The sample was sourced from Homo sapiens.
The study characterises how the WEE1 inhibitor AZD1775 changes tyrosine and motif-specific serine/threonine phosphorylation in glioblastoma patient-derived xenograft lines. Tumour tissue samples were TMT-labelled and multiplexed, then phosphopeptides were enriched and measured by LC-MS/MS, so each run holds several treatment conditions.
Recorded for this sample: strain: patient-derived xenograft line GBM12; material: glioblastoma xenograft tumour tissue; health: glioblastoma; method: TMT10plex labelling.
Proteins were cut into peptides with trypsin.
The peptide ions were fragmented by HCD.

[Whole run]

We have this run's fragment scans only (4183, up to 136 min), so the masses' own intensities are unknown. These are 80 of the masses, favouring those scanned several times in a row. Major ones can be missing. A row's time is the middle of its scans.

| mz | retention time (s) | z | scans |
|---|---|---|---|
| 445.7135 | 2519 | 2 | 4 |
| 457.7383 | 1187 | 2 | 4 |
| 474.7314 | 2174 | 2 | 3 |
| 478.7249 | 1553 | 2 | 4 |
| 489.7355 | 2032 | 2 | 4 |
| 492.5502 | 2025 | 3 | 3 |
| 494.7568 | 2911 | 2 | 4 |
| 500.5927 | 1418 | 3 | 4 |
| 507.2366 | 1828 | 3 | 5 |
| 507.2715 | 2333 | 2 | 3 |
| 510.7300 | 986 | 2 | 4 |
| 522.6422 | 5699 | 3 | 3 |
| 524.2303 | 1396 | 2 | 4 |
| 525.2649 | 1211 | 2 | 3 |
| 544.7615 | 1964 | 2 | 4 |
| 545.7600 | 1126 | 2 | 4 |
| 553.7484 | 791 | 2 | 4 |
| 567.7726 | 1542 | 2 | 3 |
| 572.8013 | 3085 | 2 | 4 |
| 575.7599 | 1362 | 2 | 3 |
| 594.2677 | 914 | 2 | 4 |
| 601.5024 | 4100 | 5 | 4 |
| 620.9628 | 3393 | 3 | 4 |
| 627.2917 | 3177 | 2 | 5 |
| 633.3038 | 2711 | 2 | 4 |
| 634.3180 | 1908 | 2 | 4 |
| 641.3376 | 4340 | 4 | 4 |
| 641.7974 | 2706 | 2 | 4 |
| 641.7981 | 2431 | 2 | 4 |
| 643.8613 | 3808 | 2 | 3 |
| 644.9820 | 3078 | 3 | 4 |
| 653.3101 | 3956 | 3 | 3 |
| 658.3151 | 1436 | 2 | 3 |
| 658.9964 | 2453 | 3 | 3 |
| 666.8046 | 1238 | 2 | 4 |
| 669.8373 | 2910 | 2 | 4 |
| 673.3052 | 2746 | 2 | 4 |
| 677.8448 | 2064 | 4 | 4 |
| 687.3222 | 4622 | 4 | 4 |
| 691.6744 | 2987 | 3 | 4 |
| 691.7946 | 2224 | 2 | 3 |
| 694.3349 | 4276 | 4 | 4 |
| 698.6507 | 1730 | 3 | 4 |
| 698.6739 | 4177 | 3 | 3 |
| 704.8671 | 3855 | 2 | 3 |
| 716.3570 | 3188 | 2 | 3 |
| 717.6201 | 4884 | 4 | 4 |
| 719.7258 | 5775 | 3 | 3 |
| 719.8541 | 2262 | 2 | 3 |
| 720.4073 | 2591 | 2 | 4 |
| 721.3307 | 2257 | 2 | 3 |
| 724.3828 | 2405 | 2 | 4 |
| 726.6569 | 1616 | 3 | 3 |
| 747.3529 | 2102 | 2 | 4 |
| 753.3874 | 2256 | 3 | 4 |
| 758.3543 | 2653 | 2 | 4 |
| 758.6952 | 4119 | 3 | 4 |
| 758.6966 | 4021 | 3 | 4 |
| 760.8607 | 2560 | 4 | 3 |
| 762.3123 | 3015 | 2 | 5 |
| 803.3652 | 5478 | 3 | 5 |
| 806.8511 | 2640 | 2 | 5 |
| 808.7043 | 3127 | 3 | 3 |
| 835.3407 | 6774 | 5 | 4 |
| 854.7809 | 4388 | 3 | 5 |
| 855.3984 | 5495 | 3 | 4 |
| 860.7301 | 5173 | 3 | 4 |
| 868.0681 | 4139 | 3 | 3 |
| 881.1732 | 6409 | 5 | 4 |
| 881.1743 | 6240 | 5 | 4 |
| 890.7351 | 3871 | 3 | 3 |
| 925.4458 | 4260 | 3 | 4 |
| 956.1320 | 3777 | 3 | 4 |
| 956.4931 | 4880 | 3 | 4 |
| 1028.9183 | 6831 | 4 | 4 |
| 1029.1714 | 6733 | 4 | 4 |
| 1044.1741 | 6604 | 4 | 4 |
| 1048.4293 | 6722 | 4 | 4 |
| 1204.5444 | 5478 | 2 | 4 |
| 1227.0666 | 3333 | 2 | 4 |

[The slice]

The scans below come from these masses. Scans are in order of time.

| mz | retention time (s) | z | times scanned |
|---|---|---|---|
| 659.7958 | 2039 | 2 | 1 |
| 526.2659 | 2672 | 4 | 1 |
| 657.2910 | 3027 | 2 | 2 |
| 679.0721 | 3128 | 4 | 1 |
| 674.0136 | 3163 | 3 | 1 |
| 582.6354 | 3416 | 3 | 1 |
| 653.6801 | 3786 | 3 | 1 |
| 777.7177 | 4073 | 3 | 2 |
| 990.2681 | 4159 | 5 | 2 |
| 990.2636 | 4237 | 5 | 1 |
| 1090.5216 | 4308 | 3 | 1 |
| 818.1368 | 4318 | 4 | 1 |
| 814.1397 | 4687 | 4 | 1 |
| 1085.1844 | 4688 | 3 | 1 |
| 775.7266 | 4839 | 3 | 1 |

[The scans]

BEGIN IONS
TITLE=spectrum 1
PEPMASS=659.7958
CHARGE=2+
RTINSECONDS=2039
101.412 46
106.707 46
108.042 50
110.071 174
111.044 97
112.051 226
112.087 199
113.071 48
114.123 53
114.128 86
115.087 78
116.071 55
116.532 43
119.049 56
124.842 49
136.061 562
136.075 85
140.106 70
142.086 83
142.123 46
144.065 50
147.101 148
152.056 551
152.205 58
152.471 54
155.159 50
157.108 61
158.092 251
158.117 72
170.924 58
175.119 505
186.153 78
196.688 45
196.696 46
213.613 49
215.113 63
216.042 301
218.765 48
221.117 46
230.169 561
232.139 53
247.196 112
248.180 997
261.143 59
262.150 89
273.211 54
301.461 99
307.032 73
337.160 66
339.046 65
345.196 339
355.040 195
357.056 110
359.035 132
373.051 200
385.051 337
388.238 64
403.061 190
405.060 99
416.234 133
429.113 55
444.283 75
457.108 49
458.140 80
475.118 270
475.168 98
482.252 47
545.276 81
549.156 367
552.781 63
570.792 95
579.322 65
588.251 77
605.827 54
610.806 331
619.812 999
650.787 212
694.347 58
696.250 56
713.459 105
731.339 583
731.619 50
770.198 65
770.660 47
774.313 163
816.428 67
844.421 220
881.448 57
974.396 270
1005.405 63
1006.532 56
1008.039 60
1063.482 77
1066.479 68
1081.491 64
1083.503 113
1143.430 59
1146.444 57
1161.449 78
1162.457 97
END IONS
Peak assignments: y1 +R = 175.119 | y2 +G = 232.139 | y3 +Y(+79.97) = 475.168 | y4 +I = 588.251 | y6 +DA = 774.313 | y8 +AE = 974.396 | b1 +(+229.16)-D = 345.196 | b2 +A = 416.234 | b3 +E = 545.276 | b5 +DA = 731.339 | b6 +I = 844.421 | y1-H2O = 157.108 | y1-NH3 = 158.092 | y2-NH3 = 215.113 | y3-NH3 = 458.140 | a2 = 388.238 | a6 = 816.428 | precursor-H3PO4^2 = 610.806 | precursor-H2O^2 = 650.787 | imm(R-NH3) = 112.087 | imm(Y) = 136.075 | imm(Y(ph)) = 216.042 | intact tag = 230.169
Suggested sequence: (+229.16)-DAEDAIY(+79.97)GR - 99%

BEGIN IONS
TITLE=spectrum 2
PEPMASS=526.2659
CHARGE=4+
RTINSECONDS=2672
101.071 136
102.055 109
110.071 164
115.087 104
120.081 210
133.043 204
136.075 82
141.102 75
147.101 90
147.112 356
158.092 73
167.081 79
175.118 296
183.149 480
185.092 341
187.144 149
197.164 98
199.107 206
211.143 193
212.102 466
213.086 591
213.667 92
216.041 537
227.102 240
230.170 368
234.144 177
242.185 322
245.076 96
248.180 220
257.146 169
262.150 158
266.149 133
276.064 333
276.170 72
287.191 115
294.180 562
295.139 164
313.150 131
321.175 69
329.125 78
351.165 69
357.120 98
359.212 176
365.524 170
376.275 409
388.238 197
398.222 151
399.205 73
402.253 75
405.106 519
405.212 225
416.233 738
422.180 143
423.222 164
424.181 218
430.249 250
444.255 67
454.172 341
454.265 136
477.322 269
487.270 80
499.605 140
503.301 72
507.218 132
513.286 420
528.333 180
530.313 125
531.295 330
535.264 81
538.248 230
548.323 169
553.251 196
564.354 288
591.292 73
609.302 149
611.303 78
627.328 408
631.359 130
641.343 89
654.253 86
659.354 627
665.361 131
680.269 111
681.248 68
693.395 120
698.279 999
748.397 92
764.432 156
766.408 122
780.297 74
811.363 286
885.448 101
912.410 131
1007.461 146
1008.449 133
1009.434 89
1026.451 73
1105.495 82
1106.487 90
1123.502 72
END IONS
Peak assignments: y1 +K(+229.16) = 376.275 | y2 +T = 477.322 | y3 +S = 564.354 | y4 +E = 693.395 | y5 +A = 764.432 | y6 +Y(+79.97) = 1007.461 | y8^2 +PI = 609.302 | b1 +(+229.16)-E = 359.212 | b2 +A = 430.249 | b3 +T = 531.295 | b4 +Q = 659.354 | b6 +PE = 885.448 | b3-H2O = 513.286 | b4-H2O = 641.343 | a2 = 402.253 | a3 = 503.301 | a4 = 631.359 | imm(Q) = 101.071 | imm(E) = 102.055 | imm(Y) = 136.075 | imm(Y(ph)) = 216.041 | intact tag = 230.170
Suggested sequence: (+229.16)-EATQPEPIY(+79.97)AESTK(+229.16) - 99%

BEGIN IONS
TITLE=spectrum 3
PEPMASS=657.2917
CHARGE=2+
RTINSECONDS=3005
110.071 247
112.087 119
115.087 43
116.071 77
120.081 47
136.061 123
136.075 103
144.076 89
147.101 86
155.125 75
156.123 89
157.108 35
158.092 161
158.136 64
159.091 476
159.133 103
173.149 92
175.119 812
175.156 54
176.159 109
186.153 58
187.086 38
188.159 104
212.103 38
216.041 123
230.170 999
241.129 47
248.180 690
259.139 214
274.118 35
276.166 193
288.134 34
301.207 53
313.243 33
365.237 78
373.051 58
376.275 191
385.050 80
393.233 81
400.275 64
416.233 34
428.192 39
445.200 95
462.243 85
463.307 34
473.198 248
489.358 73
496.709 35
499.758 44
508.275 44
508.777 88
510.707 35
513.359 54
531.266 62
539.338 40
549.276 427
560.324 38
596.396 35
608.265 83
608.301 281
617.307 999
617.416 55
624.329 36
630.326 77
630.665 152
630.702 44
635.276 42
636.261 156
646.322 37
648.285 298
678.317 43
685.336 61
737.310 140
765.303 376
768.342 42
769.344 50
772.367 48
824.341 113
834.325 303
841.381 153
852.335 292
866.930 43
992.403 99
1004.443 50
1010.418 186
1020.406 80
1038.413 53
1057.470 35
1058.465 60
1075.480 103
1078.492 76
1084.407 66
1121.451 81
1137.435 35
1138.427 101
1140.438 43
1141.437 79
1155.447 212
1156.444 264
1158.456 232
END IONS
Peak assignments: y1 +R = 175.119 | y2 +T = 276.166 | y3 +W = 462.243 | y4 +S = 549.276 | y5 +E = 678.317 | y6 +Y = 841.381 | b1 +(+229.16)-Y(+79.97) = 473.198 | b2 +Y = 636.261 | b3 +E = 765.303 | b4 +S = 852.335 | b5 +W = 1038.413 | y1-H2O = 157.108 | y1-NH3 = 158.092 | y2-NH3 = 259.139 | y4-H2O = 531.266 | b4-H2O = 834.325 | b5-H2O = 1020.406 | b6-H2O = 1121.451 | a1 = 445.200 | a2 = 608.265 | a3 = 737.310 | a4 = 824.341 | a5 = 1010.418 | precursor-H3PO4^2 = 608.301 | precursor-H2O^2 = 648.285 | imm(R-NH3) = 112.087 | imm(Y) = 136.075 | imm(W) = 159.091 | imm(Y(ph)) = 216.041 | intact tag = 230.170
Suggested sequence: (+229.16)-Y(+79.97)YESWTR - 99%

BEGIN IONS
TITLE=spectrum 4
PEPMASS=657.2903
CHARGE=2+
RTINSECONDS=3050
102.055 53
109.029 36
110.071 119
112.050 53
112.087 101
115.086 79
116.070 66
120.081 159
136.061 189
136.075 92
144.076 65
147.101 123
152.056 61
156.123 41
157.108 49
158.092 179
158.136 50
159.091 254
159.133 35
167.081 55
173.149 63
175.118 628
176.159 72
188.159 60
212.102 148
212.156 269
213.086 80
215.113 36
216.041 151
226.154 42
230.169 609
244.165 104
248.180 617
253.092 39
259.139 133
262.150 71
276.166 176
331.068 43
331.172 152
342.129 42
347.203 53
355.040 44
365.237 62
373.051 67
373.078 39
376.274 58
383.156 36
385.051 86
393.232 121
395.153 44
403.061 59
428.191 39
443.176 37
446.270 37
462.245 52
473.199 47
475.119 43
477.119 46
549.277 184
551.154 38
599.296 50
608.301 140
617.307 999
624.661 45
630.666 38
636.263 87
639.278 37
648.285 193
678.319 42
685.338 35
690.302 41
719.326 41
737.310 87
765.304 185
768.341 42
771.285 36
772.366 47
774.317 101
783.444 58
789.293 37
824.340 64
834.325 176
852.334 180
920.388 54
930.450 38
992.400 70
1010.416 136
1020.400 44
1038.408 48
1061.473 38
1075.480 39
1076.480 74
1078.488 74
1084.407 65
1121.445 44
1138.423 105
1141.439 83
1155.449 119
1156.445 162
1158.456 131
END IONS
Same precursor as scan 3. Recurring here: that scan's b3, b4, b5, y1, y2, y3, y4 and y5.
Peak assignments: y1 +R = 175.118 | y2 +T = 276.166 | y3 +W = 462.245 | y4 +S = 549.277 | y5 +E = 678.319 | b1 +(+229.16)-Y(+79.97) = 473.199 | b2 +Y = 636.263 | b3 +E = 765.304 | b4 +S = 852.334 | b5 +W = 1038.408 | y1-H2O = 157.108 | y1-NH3 = 158.092 | y2-NH3 = 259.139 | b4-H2O = 834.325 | b5-H2O = 1020.400 | b6-H2O = 1121.445 | a3 = 737.310 | a4 = 824.340 | a5 = 1010.416 | precursor-H3PO4^2 = 608.301 | precursor-H2O^2 = 648.285 | imm(E) = 102.055 | imm(R-NH3) = 112.087 | imm(Y) = 136.075 | imm(W) = 159.091 | imm(Y(ph)) = 216.041 | intact tag = 230.169
Suggested sequence: (+229.16)-Y(+79.97)YESWTR - 60%; else (+229.16)-YY(+79.97)ESWTR - 40%
The site of the modification is ambiguous.

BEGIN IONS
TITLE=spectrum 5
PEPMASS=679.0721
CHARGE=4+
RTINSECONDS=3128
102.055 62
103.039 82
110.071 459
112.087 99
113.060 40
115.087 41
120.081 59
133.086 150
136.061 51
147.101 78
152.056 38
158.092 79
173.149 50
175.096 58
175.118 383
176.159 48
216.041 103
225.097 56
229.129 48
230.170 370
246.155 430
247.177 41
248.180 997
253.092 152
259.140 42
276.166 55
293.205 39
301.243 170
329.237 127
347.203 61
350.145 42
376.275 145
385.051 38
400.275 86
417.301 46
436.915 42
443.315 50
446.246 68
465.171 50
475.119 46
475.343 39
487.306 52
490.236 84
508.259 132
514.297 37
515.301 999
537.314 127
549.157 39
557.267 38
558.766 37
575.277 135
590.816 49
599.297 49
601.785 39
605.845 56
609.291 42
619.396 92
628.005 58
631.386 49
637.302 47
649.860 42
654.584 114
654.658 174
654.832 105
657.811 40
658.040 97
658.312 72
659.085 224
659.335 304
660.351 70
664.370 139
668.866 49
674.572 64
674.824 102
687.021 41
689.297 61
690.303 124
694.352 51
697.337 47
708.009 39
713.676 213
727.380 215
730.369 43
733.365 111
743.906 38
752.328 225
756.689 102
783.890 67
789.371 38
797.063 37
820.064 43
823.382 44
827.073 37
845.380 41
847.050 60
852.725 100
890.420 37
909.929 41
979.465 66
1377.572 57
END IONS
Peak assignments: y1 +R = 175.118 | y2 +A = 246.155 | y5 +EAE = 575.277 | y6 +D = 690.303 | y7 +V = 789.371 | y8 +T = 890.420 | y11 +PY(+79.97)F = 1377.572 | y14^3 +AK(+229.16)R = 654.658 | b2 +(+229.16)-YD = 508.259 | b3 +E = 637.302 | b4 +D = 752.328 | b6^2 +AK(+229.16) = 590.816 | b7^2 +R = 668.866 | b7^3 = 446.246 | b13^3 = 713.676 | b14^3 +E = 756.689 | y1-NH3 = 158.092 | y2-NH3 = 229.129 | y5-H2O = 557.267 | b7-NH3^2 = 660.351 | precursor-H3PO4^4 = 654.584 | precursor-H2O^4 = 674.572 | precursor-NH3^4 = 674.824 | imm(E) = 102.055 | imm(R-NH3) = 112.087 | imm(F) = 120.081 | imm(Y(ph)) = 216.041 | intact tag = 230.170 | precursor-H3PO4^4 iso1 = 654.832
Suggested sequence: (+229.16)-YDEDAK(+229.16)RPY(+79.97)FTVDEAEAR - 90%

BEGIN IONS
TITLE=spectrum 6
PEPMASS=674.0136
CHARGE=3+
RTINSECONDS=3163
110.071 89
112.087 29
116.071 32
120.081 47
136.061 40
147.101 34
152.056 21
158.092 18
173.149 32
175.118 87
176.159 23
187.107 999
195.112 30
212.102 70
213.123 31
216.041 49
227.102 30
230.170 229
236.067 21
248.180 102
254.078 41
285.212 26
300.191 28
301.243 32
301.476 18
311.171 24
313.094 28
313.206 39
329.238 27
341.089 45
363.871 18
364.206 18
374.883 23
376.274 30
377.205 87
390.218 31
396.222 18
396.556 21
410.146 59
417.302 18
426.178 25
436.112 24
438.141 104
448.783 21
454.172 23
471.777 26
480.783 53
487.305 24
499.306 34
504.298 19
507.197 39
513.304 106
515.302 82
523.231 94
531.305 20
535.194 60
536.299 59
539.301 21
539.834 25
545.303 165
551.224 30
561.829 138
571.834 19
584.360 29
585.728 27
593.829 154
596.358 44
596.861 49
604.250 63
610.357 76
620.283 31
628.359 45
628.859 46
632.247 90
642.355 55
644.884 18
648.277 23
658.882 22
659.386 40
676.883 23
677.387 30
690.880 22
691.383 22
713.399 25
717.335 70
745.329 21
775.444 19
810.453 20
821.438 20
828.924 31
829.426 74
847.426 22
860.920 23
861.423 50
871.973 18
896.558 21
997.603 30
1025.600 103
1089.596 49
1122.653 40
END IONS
Peak assignments: y2 +PA = 187.107 | y3 +L = 300.191 | b1 +(+229.16)-M(+15.99) = 377.205 | b4^2 +PEK(+229.16) = 480.783 | b5 +E = 1089.596 | b5^2 = 545.303 | b6^2 +P = 593.829 | b7^2 +P = 642.355 | b8^2 +P = 690.880 | b10^2 +PY(+79.97) = 860.920 | b3-CH4SO = 539.301 | b4-CH4SO = 896.558 | b4-H2O^2 = 471.777 | b5-CH4SO = 1025.600 | b5-H2O^2 = 536.299 | b6-CH4SO = 1122.653 | PPY(+79.97) internal = 438.141 | PY(+79.97)L internal = 454.172 | PPPY(+79.97) internal = 535.194 | PPY(+79.97)L internal = 551.224 | PEK(+229.16) internal = 584.360 | PPPPY(+79.97) internal = 632.247 | PPPY(+79.97)L internal = 648.277 | PEK(+229.16)E internal = 713.399 | PPPPY(+79.97)L internal = 745.329 | PEK(+229.16)EP internal = 810.453 | imm(Y(ph)) = 216.041 | intact tag = 230.170 | b8^2 iso1 = 691.383
Suggested sequence: (+229.16)-M(+15.99)PEK(+229.16)EPPPPY(+79.97)LPA - 99%

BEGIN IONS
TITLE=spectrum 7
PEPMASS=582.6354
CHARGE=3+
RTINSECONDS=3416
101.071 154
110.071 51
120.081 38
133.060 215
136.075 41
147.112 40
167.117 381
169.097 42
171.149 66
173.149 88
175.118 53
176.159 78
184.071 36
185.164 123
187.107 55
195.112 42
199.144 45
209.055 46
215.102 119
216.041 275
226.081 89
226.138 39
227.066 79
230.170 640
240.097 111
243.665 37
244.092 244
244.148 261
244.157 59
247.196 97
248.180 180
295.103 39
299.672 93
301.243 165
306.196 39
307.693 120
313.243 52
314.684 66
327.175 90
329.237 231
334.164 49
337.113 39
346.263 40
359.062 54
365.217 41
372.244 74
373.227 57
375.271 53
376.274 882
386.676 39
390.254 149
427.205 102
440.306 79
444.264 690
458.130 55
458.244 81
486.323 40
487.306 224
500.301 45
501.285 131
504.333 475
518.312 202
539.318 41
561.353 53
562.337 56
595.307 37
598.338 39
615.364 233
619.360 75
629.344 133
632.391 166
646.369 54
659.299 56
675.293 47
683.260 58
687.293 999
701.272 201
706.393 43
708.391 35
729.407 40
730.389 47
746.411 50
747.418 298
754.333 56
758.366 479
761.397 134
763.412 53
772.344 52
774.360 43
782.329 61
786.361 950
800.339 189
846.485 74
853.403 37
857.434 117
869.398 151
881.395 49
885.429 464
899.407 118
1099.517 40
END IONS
Peak assignments: no ion series assigned
Suggested sequence: none found

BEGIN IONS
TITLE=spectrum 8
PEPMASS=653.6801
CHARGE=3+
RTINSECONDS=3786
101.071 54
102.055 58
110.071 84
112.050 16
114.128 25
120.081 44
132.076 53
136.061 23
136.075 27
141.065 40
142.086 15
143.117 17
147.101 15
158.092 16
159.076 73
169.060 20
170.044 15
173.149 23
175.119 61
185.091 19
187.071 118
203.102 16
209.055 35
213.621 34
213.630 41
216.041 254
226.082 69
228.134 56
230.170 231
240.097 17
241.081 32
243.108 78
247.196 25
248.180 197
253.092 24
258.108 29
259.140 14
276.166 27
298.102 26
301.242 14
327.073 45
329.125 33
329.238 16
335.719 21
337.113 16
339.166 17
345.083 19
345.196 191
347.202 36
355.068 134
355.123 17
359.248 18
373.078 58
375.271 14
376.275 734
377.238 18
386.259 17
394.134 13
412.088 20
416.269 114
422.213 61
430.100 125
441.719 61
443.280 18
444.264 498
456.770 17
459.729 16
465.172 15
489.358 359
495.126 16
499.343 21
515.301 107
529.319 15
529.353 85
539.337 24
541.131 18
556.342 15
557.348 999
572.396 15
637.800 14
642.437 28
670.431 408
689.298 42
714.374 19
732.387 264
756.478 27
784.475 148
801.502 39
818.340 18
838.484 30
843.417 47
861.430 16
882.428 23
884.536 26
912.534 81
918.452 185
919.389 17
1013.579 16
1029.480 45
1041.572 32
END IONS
Peak assignments: y1 +K(+229.16) = 376.275 | y2 +I = 489.358 | y3 +Y(+79.97) = 732.387 | y4 +E = 861.430 | y5 +G = 918.452 | y5^2 = 459.729 | b1 +(+229.16)-D = 345.196 | b2 +V = 444.264 | b3 +I = 557.348 | b4 +I = 670.431 | b5 +N = 784.475 | b6 +Q = 912.534 | b7 +E = 1041.572 | y1-NH3 = 359.248 | y3-H2O = 714.374 | y4-H2O = 843.417 | y4-H2O^2 = 422.213 | y6-H2O = 1029.480 | b3-H2O = 539.337 | a2 = 416.269 | a3 = 529.353 | a4 = 642.437 | a5 = 756.478 | a6 = 884.536 | a7 = 1013.579 | EG-CO internal = 159.076 | EG-H2O internal = 169.060 | EG internal = 187.071 | IN internal = 228.134 | QE-H2O internal = 240.097 | NQ internal = 243.108 | QE internal = 258.108 | EY(+79.97)-CO internal = 345.083 | EY(+79.97)-H2O internal = 355.068 | EY(+79.97) internal = 373.078 | GEY(+79.97)-H2O internal = 412.088 | GEY(+79.97) internal = 430.100 | imm(Q) = 101.071 | imm(E) = 102.055 | imm(Y) = 136.075 | imm(Y(ph)) = 216.041 | intact tag = 230.170
Suggested sequence: (+229.16)-DVIINQEGEY(+79.97)IK(+229.16) - 99%

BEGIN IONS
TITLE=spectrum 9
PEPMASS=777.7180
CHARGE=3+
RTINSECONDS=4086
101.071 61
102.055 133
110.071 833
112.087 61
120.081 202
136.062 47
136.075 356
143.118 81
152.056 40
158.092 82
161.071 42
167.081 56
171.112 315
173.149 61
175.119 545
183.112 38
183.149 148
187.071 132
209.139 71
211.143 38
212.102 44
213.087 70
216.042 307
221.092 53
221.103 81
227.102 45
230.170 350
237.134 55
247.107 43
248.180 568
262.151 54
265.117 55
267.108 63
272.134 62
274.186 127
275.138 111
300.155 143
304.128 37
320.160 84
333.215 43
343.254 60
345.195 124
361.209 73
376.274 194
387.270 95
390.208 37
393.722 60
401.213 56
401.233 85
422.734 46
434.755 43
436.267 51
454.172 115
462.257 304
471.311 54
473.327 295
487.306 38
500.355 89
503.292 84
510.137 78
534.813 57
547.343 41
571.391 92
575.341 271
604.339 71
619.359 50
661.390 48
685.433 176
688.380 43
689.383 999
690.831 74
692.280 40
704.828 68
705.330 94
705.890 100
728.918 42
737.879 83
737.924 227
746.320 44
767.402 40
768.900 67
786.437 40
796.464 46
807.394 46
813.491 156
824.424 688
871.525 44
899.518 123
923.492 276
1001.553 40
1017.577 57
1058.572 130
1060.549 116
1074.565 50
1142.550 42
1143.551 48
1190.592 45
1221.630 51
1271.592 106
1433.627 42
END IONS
Peak assignments: y1 +R = 175.119 | y4 +TLN = 503.292 | y5 +T = 604.339 | y6 +Y = 767.402 | y7 +G = 824.424 | y8 +V = 923.492 | y9 +H = 1060.549 | b1 +(+229.16)-M = 361.209 | b2 +T = 462.257 | b3 +I = 575.341 | b4 +N = 689.383 | b5 +P = 786.437 | b6 +I = 899.518 | b7 +Y(+79.97) = 1142.550 | b8 +E = 1271.592 | b9^2 +H = 704.828 | y1-NH3 = 158.092 | y2-NH3 = 272.134 | y7-NH3 = 807.394 | a1 = 333.215 | a3 = 547.343 | a4 = 661.390 | a6 = 871.525 | PI-CO internal = 183.149 | HV-CO internal = 209.139 | PI internal = 211.143 | NP internal = 212.102 | GY internal = 221.092 | HV internal = 237.134 | YT-H2O internal = 247.107 | YT internal = 265.117 | EH internal = 267.108 | VGY internal = 320.160 | PIY(+79.97) internal = 454.172 | Y(+79.97)EH internal = 510.137 | imm(E) = 102.055 | imm(H) = 110.071 | imm(R-NH3) = 112.087 | imm(Y) = 136.075 | imm(Y(ph)) = 216.042 | intact tag = 230.170 | b9^2 iso1 = 705.330 | b7 iso1 = 1143.551
Suggested sequence: (+229.16)-MTINPIY(+79.97)EHVGYTTLNR - 99%

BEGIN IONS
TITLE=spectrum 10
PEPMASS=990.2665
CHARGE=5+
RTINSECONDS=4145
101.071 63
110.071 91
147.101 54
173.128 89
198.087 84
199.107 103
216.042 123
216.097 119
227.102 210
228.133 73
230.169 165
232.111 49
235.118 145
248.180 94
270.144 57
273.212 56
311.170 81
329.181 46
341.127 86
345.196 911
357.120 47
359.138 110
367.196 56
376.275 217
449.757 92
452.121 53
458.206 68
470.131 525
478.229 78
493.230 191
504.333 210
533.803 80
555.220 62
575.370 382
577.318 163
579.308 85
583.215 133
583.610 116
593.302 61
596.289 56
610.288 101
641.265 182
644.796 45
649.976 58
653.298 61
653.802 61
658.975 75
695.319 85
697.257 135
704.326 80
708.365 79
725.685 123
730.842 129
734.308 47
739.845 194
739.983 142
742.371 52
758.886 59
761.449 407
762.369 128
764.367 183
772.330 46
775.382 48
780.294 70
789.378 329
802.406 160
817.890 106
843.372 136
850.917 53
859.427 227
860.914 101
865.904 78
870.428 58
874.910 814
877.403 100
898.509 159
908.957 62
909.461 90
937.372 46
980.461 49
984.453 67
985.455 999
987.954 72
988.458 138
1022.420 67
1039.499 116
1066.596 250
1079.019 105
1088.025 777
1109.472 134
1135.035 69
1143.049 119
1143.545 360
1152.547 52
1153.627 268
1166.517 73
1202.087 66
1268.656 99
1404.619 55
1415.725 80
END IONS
Peak assignments: y1 +K(+229.16) = 376.275 | y2 +Q = 504.333 | y3 +A = 575.370 | y4 +W = 761.449 | y5 +H = 898.509 | y5^2 = 449.757 | y7 +PA = 1066.596 | y7^2 = 533.803 | y8 +S = 1153.627 | y8^2 = 577.318 | y9 +D = 1268.656 | y10 +F = 1415.725 | y10^2 = 708.365 | y11^2 +T = 758.886 | y12^2 +S = 802.406 | y13^2 +N = 859.427 | y14^2 +V = 908.957 | y16^2 +TC(+57.02) = 1039.499 | y17^2 +P = 1088.025 | y17^3 = 725.685 | b1 +(+229.16)-D = 345.196 | b3 +PH = 579.308 | b4 +Y = 742.371 | b5 +Q = 870.428 | b6 +D = 985.455 | b6^2 = 493.230 | b8^2 +PH = 610.288 | b9^2 +S = 653.802 | b10^2 +T = 704.326 | b11^2 +A = 739.845 | b12^2 +V = 789.378 | b13^2 +G = 817.890 | b14^2 +N = 874.910 | b14^3 = 583.610 | b16^2 +PE = 987.954 | b16^3 = 658.975 | b17^2 +Y(+79.97) = 1109.472 | b17^3 = 739.983 | y13-NH3^2 = 850.917 | y15-NH3^2 = 980.461 | y17-H2O^2 = 1079.019 | y18-H2O^2 = 1143.049 | y18-NH3^2 = 1143.545 | b9-H2O^2 = 644.796 | b10-H2O^2 = 695.319 | b11-H2O^2 = 730.842 | b14-H2O^2 = 865.904 | NT-H2O internal = 198.087 | PT internal = 199.107 | NT internal = 216.097 | PE internal = 227.102 | LN internal = 228.133 | PH internal = 235.118 | LNT-H2O internal = 311.170 | LNT internal = 329.181 | PTC(+57.02)-H2O internal = 341.127 | Y(+79.97)L internal = 357.120 | PTC(+57.02) internal = 359.138 | PEY(+79.97)-H2O internal = 452.121 | PTC(+57.02)V internal = 458.206 | PEY(+79.97) internal = 470.131 | PEY(+79.97)L internal = 583.215 | PHSTAV internal = 593.302 | PHYQD internal = 641.265 | PEY(+79.97)LN internal = 697.257 | imm(Q) = 101.071 | imm(H) = 110.071 | imm(Y(ph)) = 216.042 | intact tag = 230.169 | y14^2 iso1 = 909.461 | b16^2 iso1 = 988.458
Suggested sequence: (+229.16)-DPHYQDPHSTAVGNPEY(+79.97)LNTVQPTC(+57.02)VNSTFDSPAHWAQK(+229.16) - 99%

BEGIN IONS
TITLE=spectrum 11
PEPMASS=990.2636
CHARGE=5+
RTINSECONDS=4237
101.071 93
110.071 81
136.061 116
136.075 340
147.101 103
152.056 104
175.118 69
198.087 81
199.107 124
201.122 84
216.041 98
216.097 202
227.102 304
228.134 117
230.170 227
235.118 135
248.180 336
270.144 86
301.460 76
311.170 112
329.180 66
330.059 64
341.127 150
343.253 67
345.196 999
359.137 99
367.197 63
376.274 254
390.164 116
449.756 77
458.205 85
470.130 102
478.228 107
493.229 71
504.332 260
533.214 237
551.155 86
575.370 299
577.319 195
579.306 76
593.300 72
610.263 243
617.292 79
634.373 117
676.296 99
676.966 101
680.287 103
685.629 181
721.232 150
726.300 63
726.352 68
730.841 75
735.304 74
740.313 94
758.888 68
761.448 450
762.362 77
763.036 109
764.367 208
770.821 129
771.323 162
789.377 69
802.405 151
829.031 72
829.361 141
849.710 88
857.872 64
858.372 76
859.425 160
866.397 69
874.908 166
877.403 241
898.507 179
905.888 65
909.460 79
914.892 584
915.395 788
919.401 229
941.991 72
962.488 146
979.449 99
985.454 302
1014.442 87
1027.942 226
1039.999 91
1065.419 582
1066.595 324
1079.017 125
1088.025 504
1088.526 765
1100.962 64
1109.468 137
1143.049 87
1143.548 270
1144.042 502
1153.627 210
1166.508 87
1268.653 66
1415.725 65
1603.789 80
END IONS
The same precursor as scan 10, but 2 min later. A modification may sit on another residue here, which would move the fragments between the two sites. Shared peaks include scan 10's y8, y8^2, y9, y10, y11^2, y12^2, y13^2 and y17^2.
Peak assignments: y1 +K(+229.16) = 376.274 | y2 +Q = 504.332 | y3 +A = 575.370 | y4 +W = 761.448 | y5 +H = 898.507 | y5^2 = 449.756 | y7 +PA = 1066.595 | y8 +S = 1153.627 | y8^2 = 577.319 | y9 +D = 1268.653 | y10 +F = 1415.725 | y11^2 +T = 758.888 | y12 +S = 1603.789 | y12^2 = 802.405 | y13^2 +N = 859.425 | y17^2 = 1088.025 | b1 +(+229.16)-D = 345.196 | b3 +PH = 579.306 | b6 +Y(+79.97)QD = 1065.419 | b6^2 = 533.214 | b12^2 = 829.361 | b13^2 +G = 857.872 | b14^2 +N = 914.892 | b14^3 = 610.263 | b16^2 +PE = 1027.942 | b16^3 = 685.629 | b17^2 +Y = 1109.468 | y17-H2O^2 = 1079.017 | y18-H2O^2 = 1143.049 | y18-NH3^2 = 1143.548 | b10-H2O^2 = 735.304 | b11-H2O^2 = 770.821 | b14-H2O^2 = 905.888 | b17-NH3^2 = 1100.962 | NT-H2O internal = 198.087 | PT internal = 199.107 | TV internal = 201.122 | NT internal = 216.097 | PE internal = 227.102 | LN internal = 228.134 | PH internal = 235.118 | LNT-H2O internal = 311.170 | LNT internal = 329.180 | PTC(+57.02)-H2O internal = 341.127 | PTC(+57.02) internal = 359.137 | PEY internal = 390.164 | PTC(+57.02)V internal = 458.205 | PHSTAV internal = 593.300 | PEYLN internal = 617.292 | PHY(+79.97)QD internal = 721.232 | imm(Q) = 101.071 | imm(H) = 110.071 | imm(Y) = 136.075 | imm(Y(ph)) = 216.041 | intact tag = 230.170 | b11-H2O^2 iso1 = 771.323 | b13^2 iso1 = 858.372 | b14^2 iso1 = 915.395 | y17^2 iso1 = 1088.526 | y18-NH3^2 iso1 = 1144.042
Suggested sequence: (+229.16)-DPHY(+79.97)QDPHSTAVGNPEYLNTVQPTC(+57.02)VNSTFDSPAHWAQK(+229.16) - 98%

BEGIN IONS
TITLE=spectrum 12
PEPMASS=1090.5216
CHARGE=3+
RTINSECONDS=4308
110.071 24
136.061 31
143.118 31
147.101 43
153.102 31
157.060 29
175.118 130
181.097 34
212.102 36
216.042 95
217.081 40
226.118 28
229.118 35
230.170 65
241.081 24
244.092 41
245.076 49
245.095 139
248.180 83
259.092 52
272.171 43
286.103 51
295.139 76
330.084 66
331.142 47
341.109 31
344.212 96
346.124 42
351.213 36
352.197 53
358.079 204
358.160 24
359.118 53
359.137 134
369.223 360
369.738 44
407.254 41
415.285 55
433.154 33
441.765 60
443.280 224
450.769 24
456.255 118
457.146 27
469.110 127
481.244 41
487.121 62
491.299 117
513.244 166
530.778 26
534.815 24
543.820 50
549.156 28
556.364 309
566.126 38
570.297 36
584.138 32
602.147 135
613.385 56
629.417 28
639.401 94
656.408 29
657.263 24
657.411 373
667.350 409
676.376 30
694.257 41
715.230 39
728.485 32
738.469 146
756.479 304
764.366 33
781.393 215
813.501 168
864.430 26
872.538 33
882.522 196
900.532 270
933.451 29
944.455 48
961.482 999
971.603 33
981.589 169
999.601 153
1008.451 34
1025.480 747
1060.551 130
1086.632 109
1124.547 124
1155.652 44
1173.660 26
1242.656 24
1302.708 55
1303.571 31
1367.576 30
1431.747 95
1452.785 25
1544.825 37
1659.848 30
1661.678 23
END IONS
Peak assignments: y1 +R = 175.118 | y2 +P = 272.171 | y3 +P = 369.223 | y4 +S = 456.255 | y5 +N = 570.297 | y6 +P = 667.350 | y7 +N = 781.393 | y9 +PM(+15.99) = 1025.480 | y9^2 = 513.244 | y10 +V = 1124.547 | y11 +Y(+79.97) = 1367.576 | b1 +(+229.16)-N = 344.212 | b2 +V = 443.280 | b3 +L = 556.364 | b4 +T = 657.411 | b5 +V = 756.479 | b6 +G = 813.501 | b7 +S = 900.532 | b8 +V = 999.601 | b9 +S = 1086.632 | b10 +S = 1173.660 | b11 +E = 1302.708 | b12 +E = 1431.747 | b13 +L = 1544.825 | b14 +D = 1659.848 | y3-H2O = 351.213 | y3-NH3 = 352.197 | y7-NH3 = 764.366 | y8-CH4SO = 864.430 | y9-CH4SO = 961.482 | y9-NH3 = 1008.451 | y9-CH4SO^2 = 481.244 | y10-CH4SO = 1060.551 | y11-CH4SO = 1303.571 | b4-H2O = 639.401 | b5-H2O = 738.469 | b7-H2O = 882.522 | b8-H2O = 981.589 | b10-H2O = 1155.652 | a2 = 415.285 | a4 = 629.417 | a5 = 728.485 | a7 = 872.538 | a8 = 971.603 | NP internal = 212.102 | SE internal = 217.081 | LD internal = 229.118 | EE-H2O internal = 241.081 | EN internal = 244.092 | DE internal = 245.076 | PM(+15.99) internal = 245.095 | EE internal = 259.092 | NY(+79.97)-CO internal = 330.084 | DEN-H2O internal = 341.109 | SEE internal = 346.124 | NY(+79.97) internal = 358.079 | ELD internal = 358.160 | DEN internal = 359.118 | PM(+15.99)N internal = 359.137 | SSEE internal = 433.154 | NY(+79.97)V internal = 457.146 | ENY(+79.97)-H2O internal = 469.110 | ENY(+79.97) internal = 487.121 | DENY(+79.97) internal = 602.147 | PM(+15.99)NPNS internal = 657.263 | imm(Y(ph)) = 216.042 | intact tag = 230.170
Suggested sequence: (+229.16)-NVLTVGSVSSEELDENY(+79.97)VPM(+15.99)NPNSPPR - 90%

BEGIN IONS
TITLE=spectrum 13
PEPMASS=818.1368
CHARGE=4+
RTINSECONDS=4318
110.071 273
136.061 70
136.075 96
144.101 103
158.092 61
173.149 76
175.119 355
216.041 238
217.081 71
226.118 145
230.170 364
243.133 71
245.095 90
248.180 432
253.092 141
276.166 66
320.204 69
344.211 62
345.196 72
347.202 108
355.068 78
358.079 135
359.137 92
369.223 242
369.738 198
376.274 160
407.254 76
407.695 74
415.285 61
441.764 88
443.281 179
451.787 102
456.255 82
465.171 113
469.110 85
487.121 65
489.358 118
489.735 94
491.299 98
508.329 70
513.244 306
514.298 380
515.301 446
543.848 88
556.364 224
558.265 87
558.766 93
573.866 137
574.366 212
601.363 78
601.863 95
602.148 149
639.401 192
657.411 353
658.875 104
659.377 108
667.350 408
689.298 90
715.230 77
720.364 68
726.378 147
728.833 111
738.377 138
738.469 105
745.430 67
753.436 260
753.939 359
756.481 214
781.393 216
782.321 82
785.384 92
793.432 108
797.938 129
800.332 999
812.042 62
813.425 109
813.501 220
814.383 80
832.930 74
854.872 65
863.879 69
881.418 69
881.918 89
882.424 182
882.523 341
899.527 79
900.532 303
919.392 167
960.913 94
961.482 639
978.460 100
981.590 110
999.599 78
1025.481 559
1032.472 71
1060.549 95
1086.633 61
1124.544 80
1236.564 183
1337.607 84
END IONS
Same neutral mass as scan 12, at another charge and at about the same time. Shared peaks include scan 12's y1, y3, y4, y6, y7, y9, y9^2 and y10.
Peak assignments: y1 +R = 175.119 | y3 +PP = 369.223 | y4 +S = 456.255 | y6 +PN = 667.350 | y7 +N = 781.393 | y9 +PM(+15.99) = 1025.481 | y9^2 = 513.244 | y10 +V = 1124.544 | b1 +(+229.16)-N = 344.211 | b2 +V = 443.281 | b3 +L = 556.364 | b4 +T = 657.411 | b5 +V = 756.481 | b6 +G = 813.501 | b7 +S = 900.532 | b8 +V = 999.599 | b9 +S = 1086.633 | y1-NH3 = 158.092 | y9-CH4SO = 961.482 | y10-CH4SO = 1060.549 | b4-H2O = 639.401 | b5-H2O = 738.469 | b7-H2O = 882.523 | b8-H2O = 981.590 | a2 = 415.285 | PM(+15.99)N internal = 359.137 | ENY(+79.97)-H2O internal = 469.110 | ENY(+79.97) internal = 487.121 | DENY(+79.97) internal = 602.148 | imm(Y) = 136.075 | imm(Y(ph)) = 216.041 | intact tag = 230.170
Suggested sequence: (+229.16)-NVLTVGSVSSEELDENY(+79.97)VPM(+15.99)NPNSPPR - 85%; else (+229.16)-NVLTVGSVSS(+79.97)EELDENYVPM(+15.99)NPNSPPR - 15%
The site of the modification is ambiguous.

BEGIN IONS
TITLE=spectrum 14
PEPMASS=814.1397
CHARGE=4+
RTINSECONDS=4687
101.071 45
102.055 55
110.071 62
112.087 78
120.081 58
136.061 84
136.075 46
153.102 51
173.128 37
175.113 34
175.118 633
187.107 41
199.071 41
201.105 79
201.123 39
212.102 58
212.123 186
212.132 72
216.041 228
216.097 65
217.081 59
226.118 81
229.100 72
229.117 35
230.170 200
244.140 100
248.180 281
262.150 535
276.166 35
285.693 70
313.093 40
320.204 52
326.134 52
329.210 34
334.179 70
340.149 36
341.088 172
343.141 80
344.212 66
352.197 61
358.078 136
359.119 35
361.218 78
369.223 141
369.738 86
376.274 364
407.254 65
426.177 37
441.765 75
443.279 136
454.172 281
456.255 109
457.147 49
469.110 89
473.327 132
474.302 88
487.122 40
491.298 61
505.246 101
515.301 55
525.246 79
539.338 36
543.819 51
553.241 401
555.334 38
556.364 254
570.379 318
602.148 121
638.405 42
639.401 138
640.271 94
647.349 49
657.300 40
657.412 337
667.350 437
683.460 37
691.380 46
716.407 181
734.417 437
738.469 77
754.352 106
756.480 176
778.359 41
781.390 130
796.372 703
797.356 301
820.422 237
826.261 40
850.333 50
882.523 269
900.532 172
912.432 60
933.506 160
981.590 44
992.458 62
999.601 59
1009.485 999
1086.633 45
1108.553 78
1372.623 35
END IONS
Relative to scan 13, the neutral mass is about 15.99 Da lighter. Shared peaks include scan 13's b7, b8, b9, y1, y3, y4, y6 and y7. Moved by the same mass, divided by the ion's charge: scan 13's y9 to 1009.485, y9^2 to 505.246, y10 to 1108.553.
Peak assignments: y1 +R = 175.118 | y3 +PP = 369.223 | y4 +S = 456.255 | y6 +PN = 667.350 | y6^2 = 334.179 | y7 +N = 781.390 | y8 +M = 912.432 | y9 +P = 1009.485 | y9^2 = 505.246 | y10 +V = 1108.553 | b1 +(+229.16)-N = 344.212 | b2 +V = 443.279 | b3 +L = 556.364 | b4 +T = 657.412 | b5 +V = 756.480 | b7 +GS = 900.532 | b8 +V = 999.601 | b9 +S = 1086.633 | y3-NH3 = 352.197 | y9-NH3 = 992.458 | b3-NH3 = 539.338 | b4-H2O = 639.401 | b5-H2O = 738.469 | b7-H2O = 882.523 | b8-H2O = 981.590 | PMN internal = 343.141 | DEN internal = 359.119 | NY(+79.97)V internal = 457.147 | ENY(+79.97)-H2O internal = 469.110 | ENY(+79.97) internal = 487.122 | DENY(+79.97) internal = 602.148 | imm(E) = 102.055 | imm(R-NH3) = 112.087 | imm(Y) = 136.075 | imm(Y(ph)) = 216.041 | intact tag = 230.170
Suggested sequence: (+229.16)-NVLTVGSVSSEELDENY(+79.97)VPMNPNSPPR - 95%

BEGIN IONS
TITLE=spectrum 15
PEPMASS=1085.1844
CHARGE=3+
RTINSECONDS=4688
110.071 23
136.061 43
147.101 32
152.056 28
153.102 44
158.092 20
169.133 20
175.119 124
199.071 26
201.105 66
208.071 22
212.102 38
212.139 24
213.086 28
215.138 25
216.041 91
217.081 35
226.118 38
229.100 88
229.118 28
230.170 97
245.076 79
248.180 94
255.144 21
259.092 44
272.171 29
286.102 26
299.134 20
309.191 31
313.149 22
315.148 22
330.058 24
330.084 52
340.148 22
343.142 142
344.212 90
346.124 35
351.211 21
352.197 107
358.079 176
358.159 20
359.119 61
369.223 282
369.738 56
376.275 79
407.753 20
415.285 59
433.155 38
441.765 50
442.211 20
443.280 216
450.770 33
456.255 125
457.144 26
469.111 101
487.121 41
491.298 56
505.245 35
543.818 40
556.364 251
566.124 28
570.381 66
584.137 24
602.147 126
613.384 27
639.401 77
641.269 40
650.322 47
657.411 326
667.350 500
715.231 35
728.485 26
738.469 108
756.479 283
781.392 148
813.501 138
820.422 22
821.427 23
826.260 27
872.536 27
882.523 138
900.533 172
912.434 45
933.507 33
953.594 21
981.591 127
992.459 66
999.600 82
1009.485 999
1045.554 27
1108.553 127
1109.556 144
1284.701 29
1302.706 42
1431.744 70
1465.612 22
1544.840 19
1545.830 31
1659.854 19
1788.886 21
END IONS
Same neutral mass as scan 14, at another charge and at about the same time. Shared peaks include that scan's y3, y4, y6, y7, y8, y9, y9^2 and y10.
Peak assignments: y1 +R = 175.119 | y2 +P = 272.171 | y3 +P = 369.223 | y4 +S = 456.255 | y6 +PN = 667.350 | y7 +N = 781.392 | y8 +M = 912.434 | y9 +P = 1009.485 | y9^2 = 505.245 | y10 +V = 1108.553 | y12 +NY(+79.97) = 1465.612 | b1 +(+229.16)-N = 344.212 | b2 +V = 443.280 | b3 +L = 556.364 | b4 +T = 657.411 | b5 +V = 756.479 | b6 +G = 813.501 | b7 +S = 900.533 | b8 +V = 999.600 | b11 +SSE = 1302.706 | b12 +E = 1431.744 | b13 +L = 1544.840 | b14 +D = 1659.854 | b15 +E = 1788.886 | y1-NH3 = 158.092 | y2-NH3 = 255.144 | y3-H2O = 351.211 | y3-NH3 = 352.197 | y6-NH3 = 650.322 | y9-NH3 = 992.459 | b4-H2O = 639.401 | b5-H2O = 738.469 | b7-H2O = 882.523 | b8-H2O = 981.591 | b11-H2O = 1284.701 | a2 = 415.285 | a5 = 728.485 | a7 = 872.536 | SE-H2O internal = 199.071 | PM-CO internal = 201.105 | NP internal = 212.102 | LT internal = 215.138 | SE internal = 217.081 | PM internal = 229.100 | LD internal = 229.118 | DE internal = 245.076 | EE internal = 259.092 | PNS internal = 299.134 | NY(+79.97)-CO internal = 330.084 | ELD-H2O internal = 340.148 | PMN internal = 343.142 | SEE internal = 346.124 | NY(+79.97) internal = 358.079 | ELD internal = 358.159 | DEN internal = 359.119 | SSEE internal = 433.155 | VPMN internal = 442.211 | NY(+79.97)V internal = 457.144 | ENY(+79.97)-H2O internal = 469.111 | ENY(+79.97) internal = 487.121 | DENY(+79.97) internal = 602.147 | PMNPNS internal = 641.269 | imm(Y(ph)) = 216.041 | intact tag = 230.170 | y10 iso1 = 1109.556 | b13 iso1 = 1545.830
Suggested sequence: (+229.16)-NVLTVGSVSSEELDENY(+79.97)VPMNPNSPPR - 99%

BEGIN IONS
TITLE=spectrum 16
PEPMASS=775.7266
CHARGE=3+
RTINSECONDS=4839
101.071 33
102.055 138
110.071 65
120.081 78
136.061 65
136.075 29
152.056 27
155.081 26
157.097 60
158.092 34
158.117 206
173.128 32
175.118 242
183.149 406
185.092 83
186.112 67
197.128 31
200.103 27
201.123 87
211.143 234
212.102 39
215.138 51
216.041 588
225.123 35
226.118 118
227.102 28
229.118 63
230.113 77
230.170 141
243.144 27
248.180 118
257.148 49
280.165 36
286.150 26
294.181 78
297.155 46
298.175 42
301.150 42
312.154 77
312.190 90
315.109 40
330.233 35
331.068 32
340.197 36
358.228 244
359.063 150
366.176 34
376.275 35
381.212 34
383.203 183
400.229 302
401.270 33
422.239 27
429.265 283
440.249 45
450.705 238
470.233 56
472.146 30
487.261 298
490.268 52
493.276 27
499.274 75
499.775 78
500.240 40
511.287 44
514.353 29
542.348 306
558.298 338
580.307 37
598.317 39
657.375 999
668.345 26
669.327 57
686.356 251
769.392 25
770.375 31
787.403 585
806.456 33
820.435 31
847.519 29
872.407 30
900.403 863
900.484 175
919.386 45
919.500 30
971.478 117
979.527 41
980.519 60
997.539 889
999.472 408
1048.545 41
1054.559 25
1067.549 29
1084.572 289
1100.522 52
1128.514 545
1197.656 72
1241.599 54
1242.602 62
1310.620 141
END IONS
Peak assignments: y1 +R = 175.118 | y3 +PQ = 400.229 | y4 +S = 487.261 | y5 +A = 558.298 | y6 +Q = 686.356 | y7 +T = 787.403 | y8 +L = 900.484 | y9 +P = 997.539 | y9^2 = 499.274 | y10 +S = 1084.572 | y11 +L = 1197.656 | b1 +(+229.16)-Q = 358.228 | b2 +A = 429.265 | b3 +L = 542.348 | b4 +D = 657.375 | b5 +Y(+79.97) = 900.403 | b6 +V = 999.472 | b7 +E = 1128.514 | b8 +L = 1241.599 | y1-NH3 = 158.092 | y2-NH3 = 286.150 | y3-NH3 = 383.203 | y4-NH3 = 470.233 | y6-H2O = 668.345 | y6-NH3 = 669.327 | y7-H2O = 769.392 | y7-NH3 = 770.375 | y9-H2O = 979.527 | y9-NH3 = 980.519 | y9-H2O^2 = 490.268 | y10-NH3 = 1067.549 | b9-H2O = 1310.620 | a1 = 330.233 | a2 = 401.270 | a3 = 514.353 | a5 = 872.407 | a6 = 971.478 | a7 = 1100.522 | SP-CO internal = 157.097 | LS-CO internal = 173.128 | PL-CO internal = 183.149 | SP internal = 185.092 | LT-H2O internal = 197.128 | QA internal = 200.103 | LS internal = 201.123 | PL internal = 211.143 | TQ-H2O internal = 212.102 | LT internal = 215.138 | PQ internal = 226.118 | LD internal = 229.118 | TQ internal = 230.113 | LSP-H2O internal = 280.165 | PLT-H2O internal = 294.181 | LSP internal = 298.175 | TQA internal = 301.150 | PLT internal = 312.190 | DY(+79.97)-CO internal = 331.068 | DY(+79.97) internal = 359.063 | PLTQ internal = 440.249 | LDY(+79.97) internal = 472.146 | PLTQA internal = 511.287 | PLTQAS internal = 598.317 | imm(Q) = 101.071 | imm(E) = 102.055 | imm(Y) = 136.075 | imm(Y(ph)) = 216.041 | intact tag = 230.170 | y9^2 iso1 = 499.775 | b8 iso1 = 1242.602
Suggested sequence: (+229.16)-QALDY(+79.97)VELSPLTQASPQR - 99%

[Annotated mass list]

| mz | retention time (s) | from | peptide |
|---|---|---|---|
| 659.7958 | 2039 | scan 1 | (+229.16)-DAEDAIY(+79.97)GR |
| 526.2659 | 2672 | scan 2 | (+229.16)-EATQPEPIY(+79.97)AESTK(+229.16) |
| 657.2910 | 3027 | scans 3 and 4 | (+229.16)-Y(+79.97)YESWTR |
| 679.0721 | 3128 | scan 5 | (+229.16)-YDEDAK(+229.16)RPY(+79.97)FTVDEAEAR |
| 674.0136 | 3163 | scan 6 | (+229.16)-M(+15.99)PEK(+229.16)EPPPPY(+79.97)LPA |
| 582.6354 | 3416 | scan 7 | unknown |
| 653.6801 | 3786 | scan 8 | (+229.16)-DVIINQEGEY(+79.97)IK(+229.16) |
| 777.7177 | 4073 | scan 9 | (+229.16)-MTINPIY(+79.97)EHVGYTTLNR |
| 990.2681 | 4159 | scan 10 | (+229.16)-DPHYQDPHSTAVGNPEY(+79.97)LNTVQPTC(+57.02)VNSTFDSPAHWAQK(+229.16) |
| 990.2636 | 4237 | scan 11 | (+229.16)-DPHY(+79.97)QDPHSTAVGNPEYLNTVQPTC(+57.02)VNSTFDSPAHWAQK(+229.16) |
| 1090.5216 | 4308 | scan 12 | (+229.16)-NVLTVGSVSSEELDENY(+79.97)VPM(+15.99)NPNSPPR |
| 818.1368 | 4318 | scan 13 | (+229.16)-NVLTVGSVSSEELDENY(+79.97)VPM(+15.99)NPNSPPR (site uncertain) |
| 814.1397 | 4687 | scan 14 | (+229.16)-NVLTVGSVSSEELDENY(+79.97)VPMNPNSPPR |
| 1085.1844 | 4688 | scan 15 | (+229.16)-NVLTVGSVSSEELDENY(+79.97)VPMNPNSPPR |
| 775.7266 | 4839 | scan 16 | (+229.16)-QALDY(+79.97)VELSPLTQASPQR |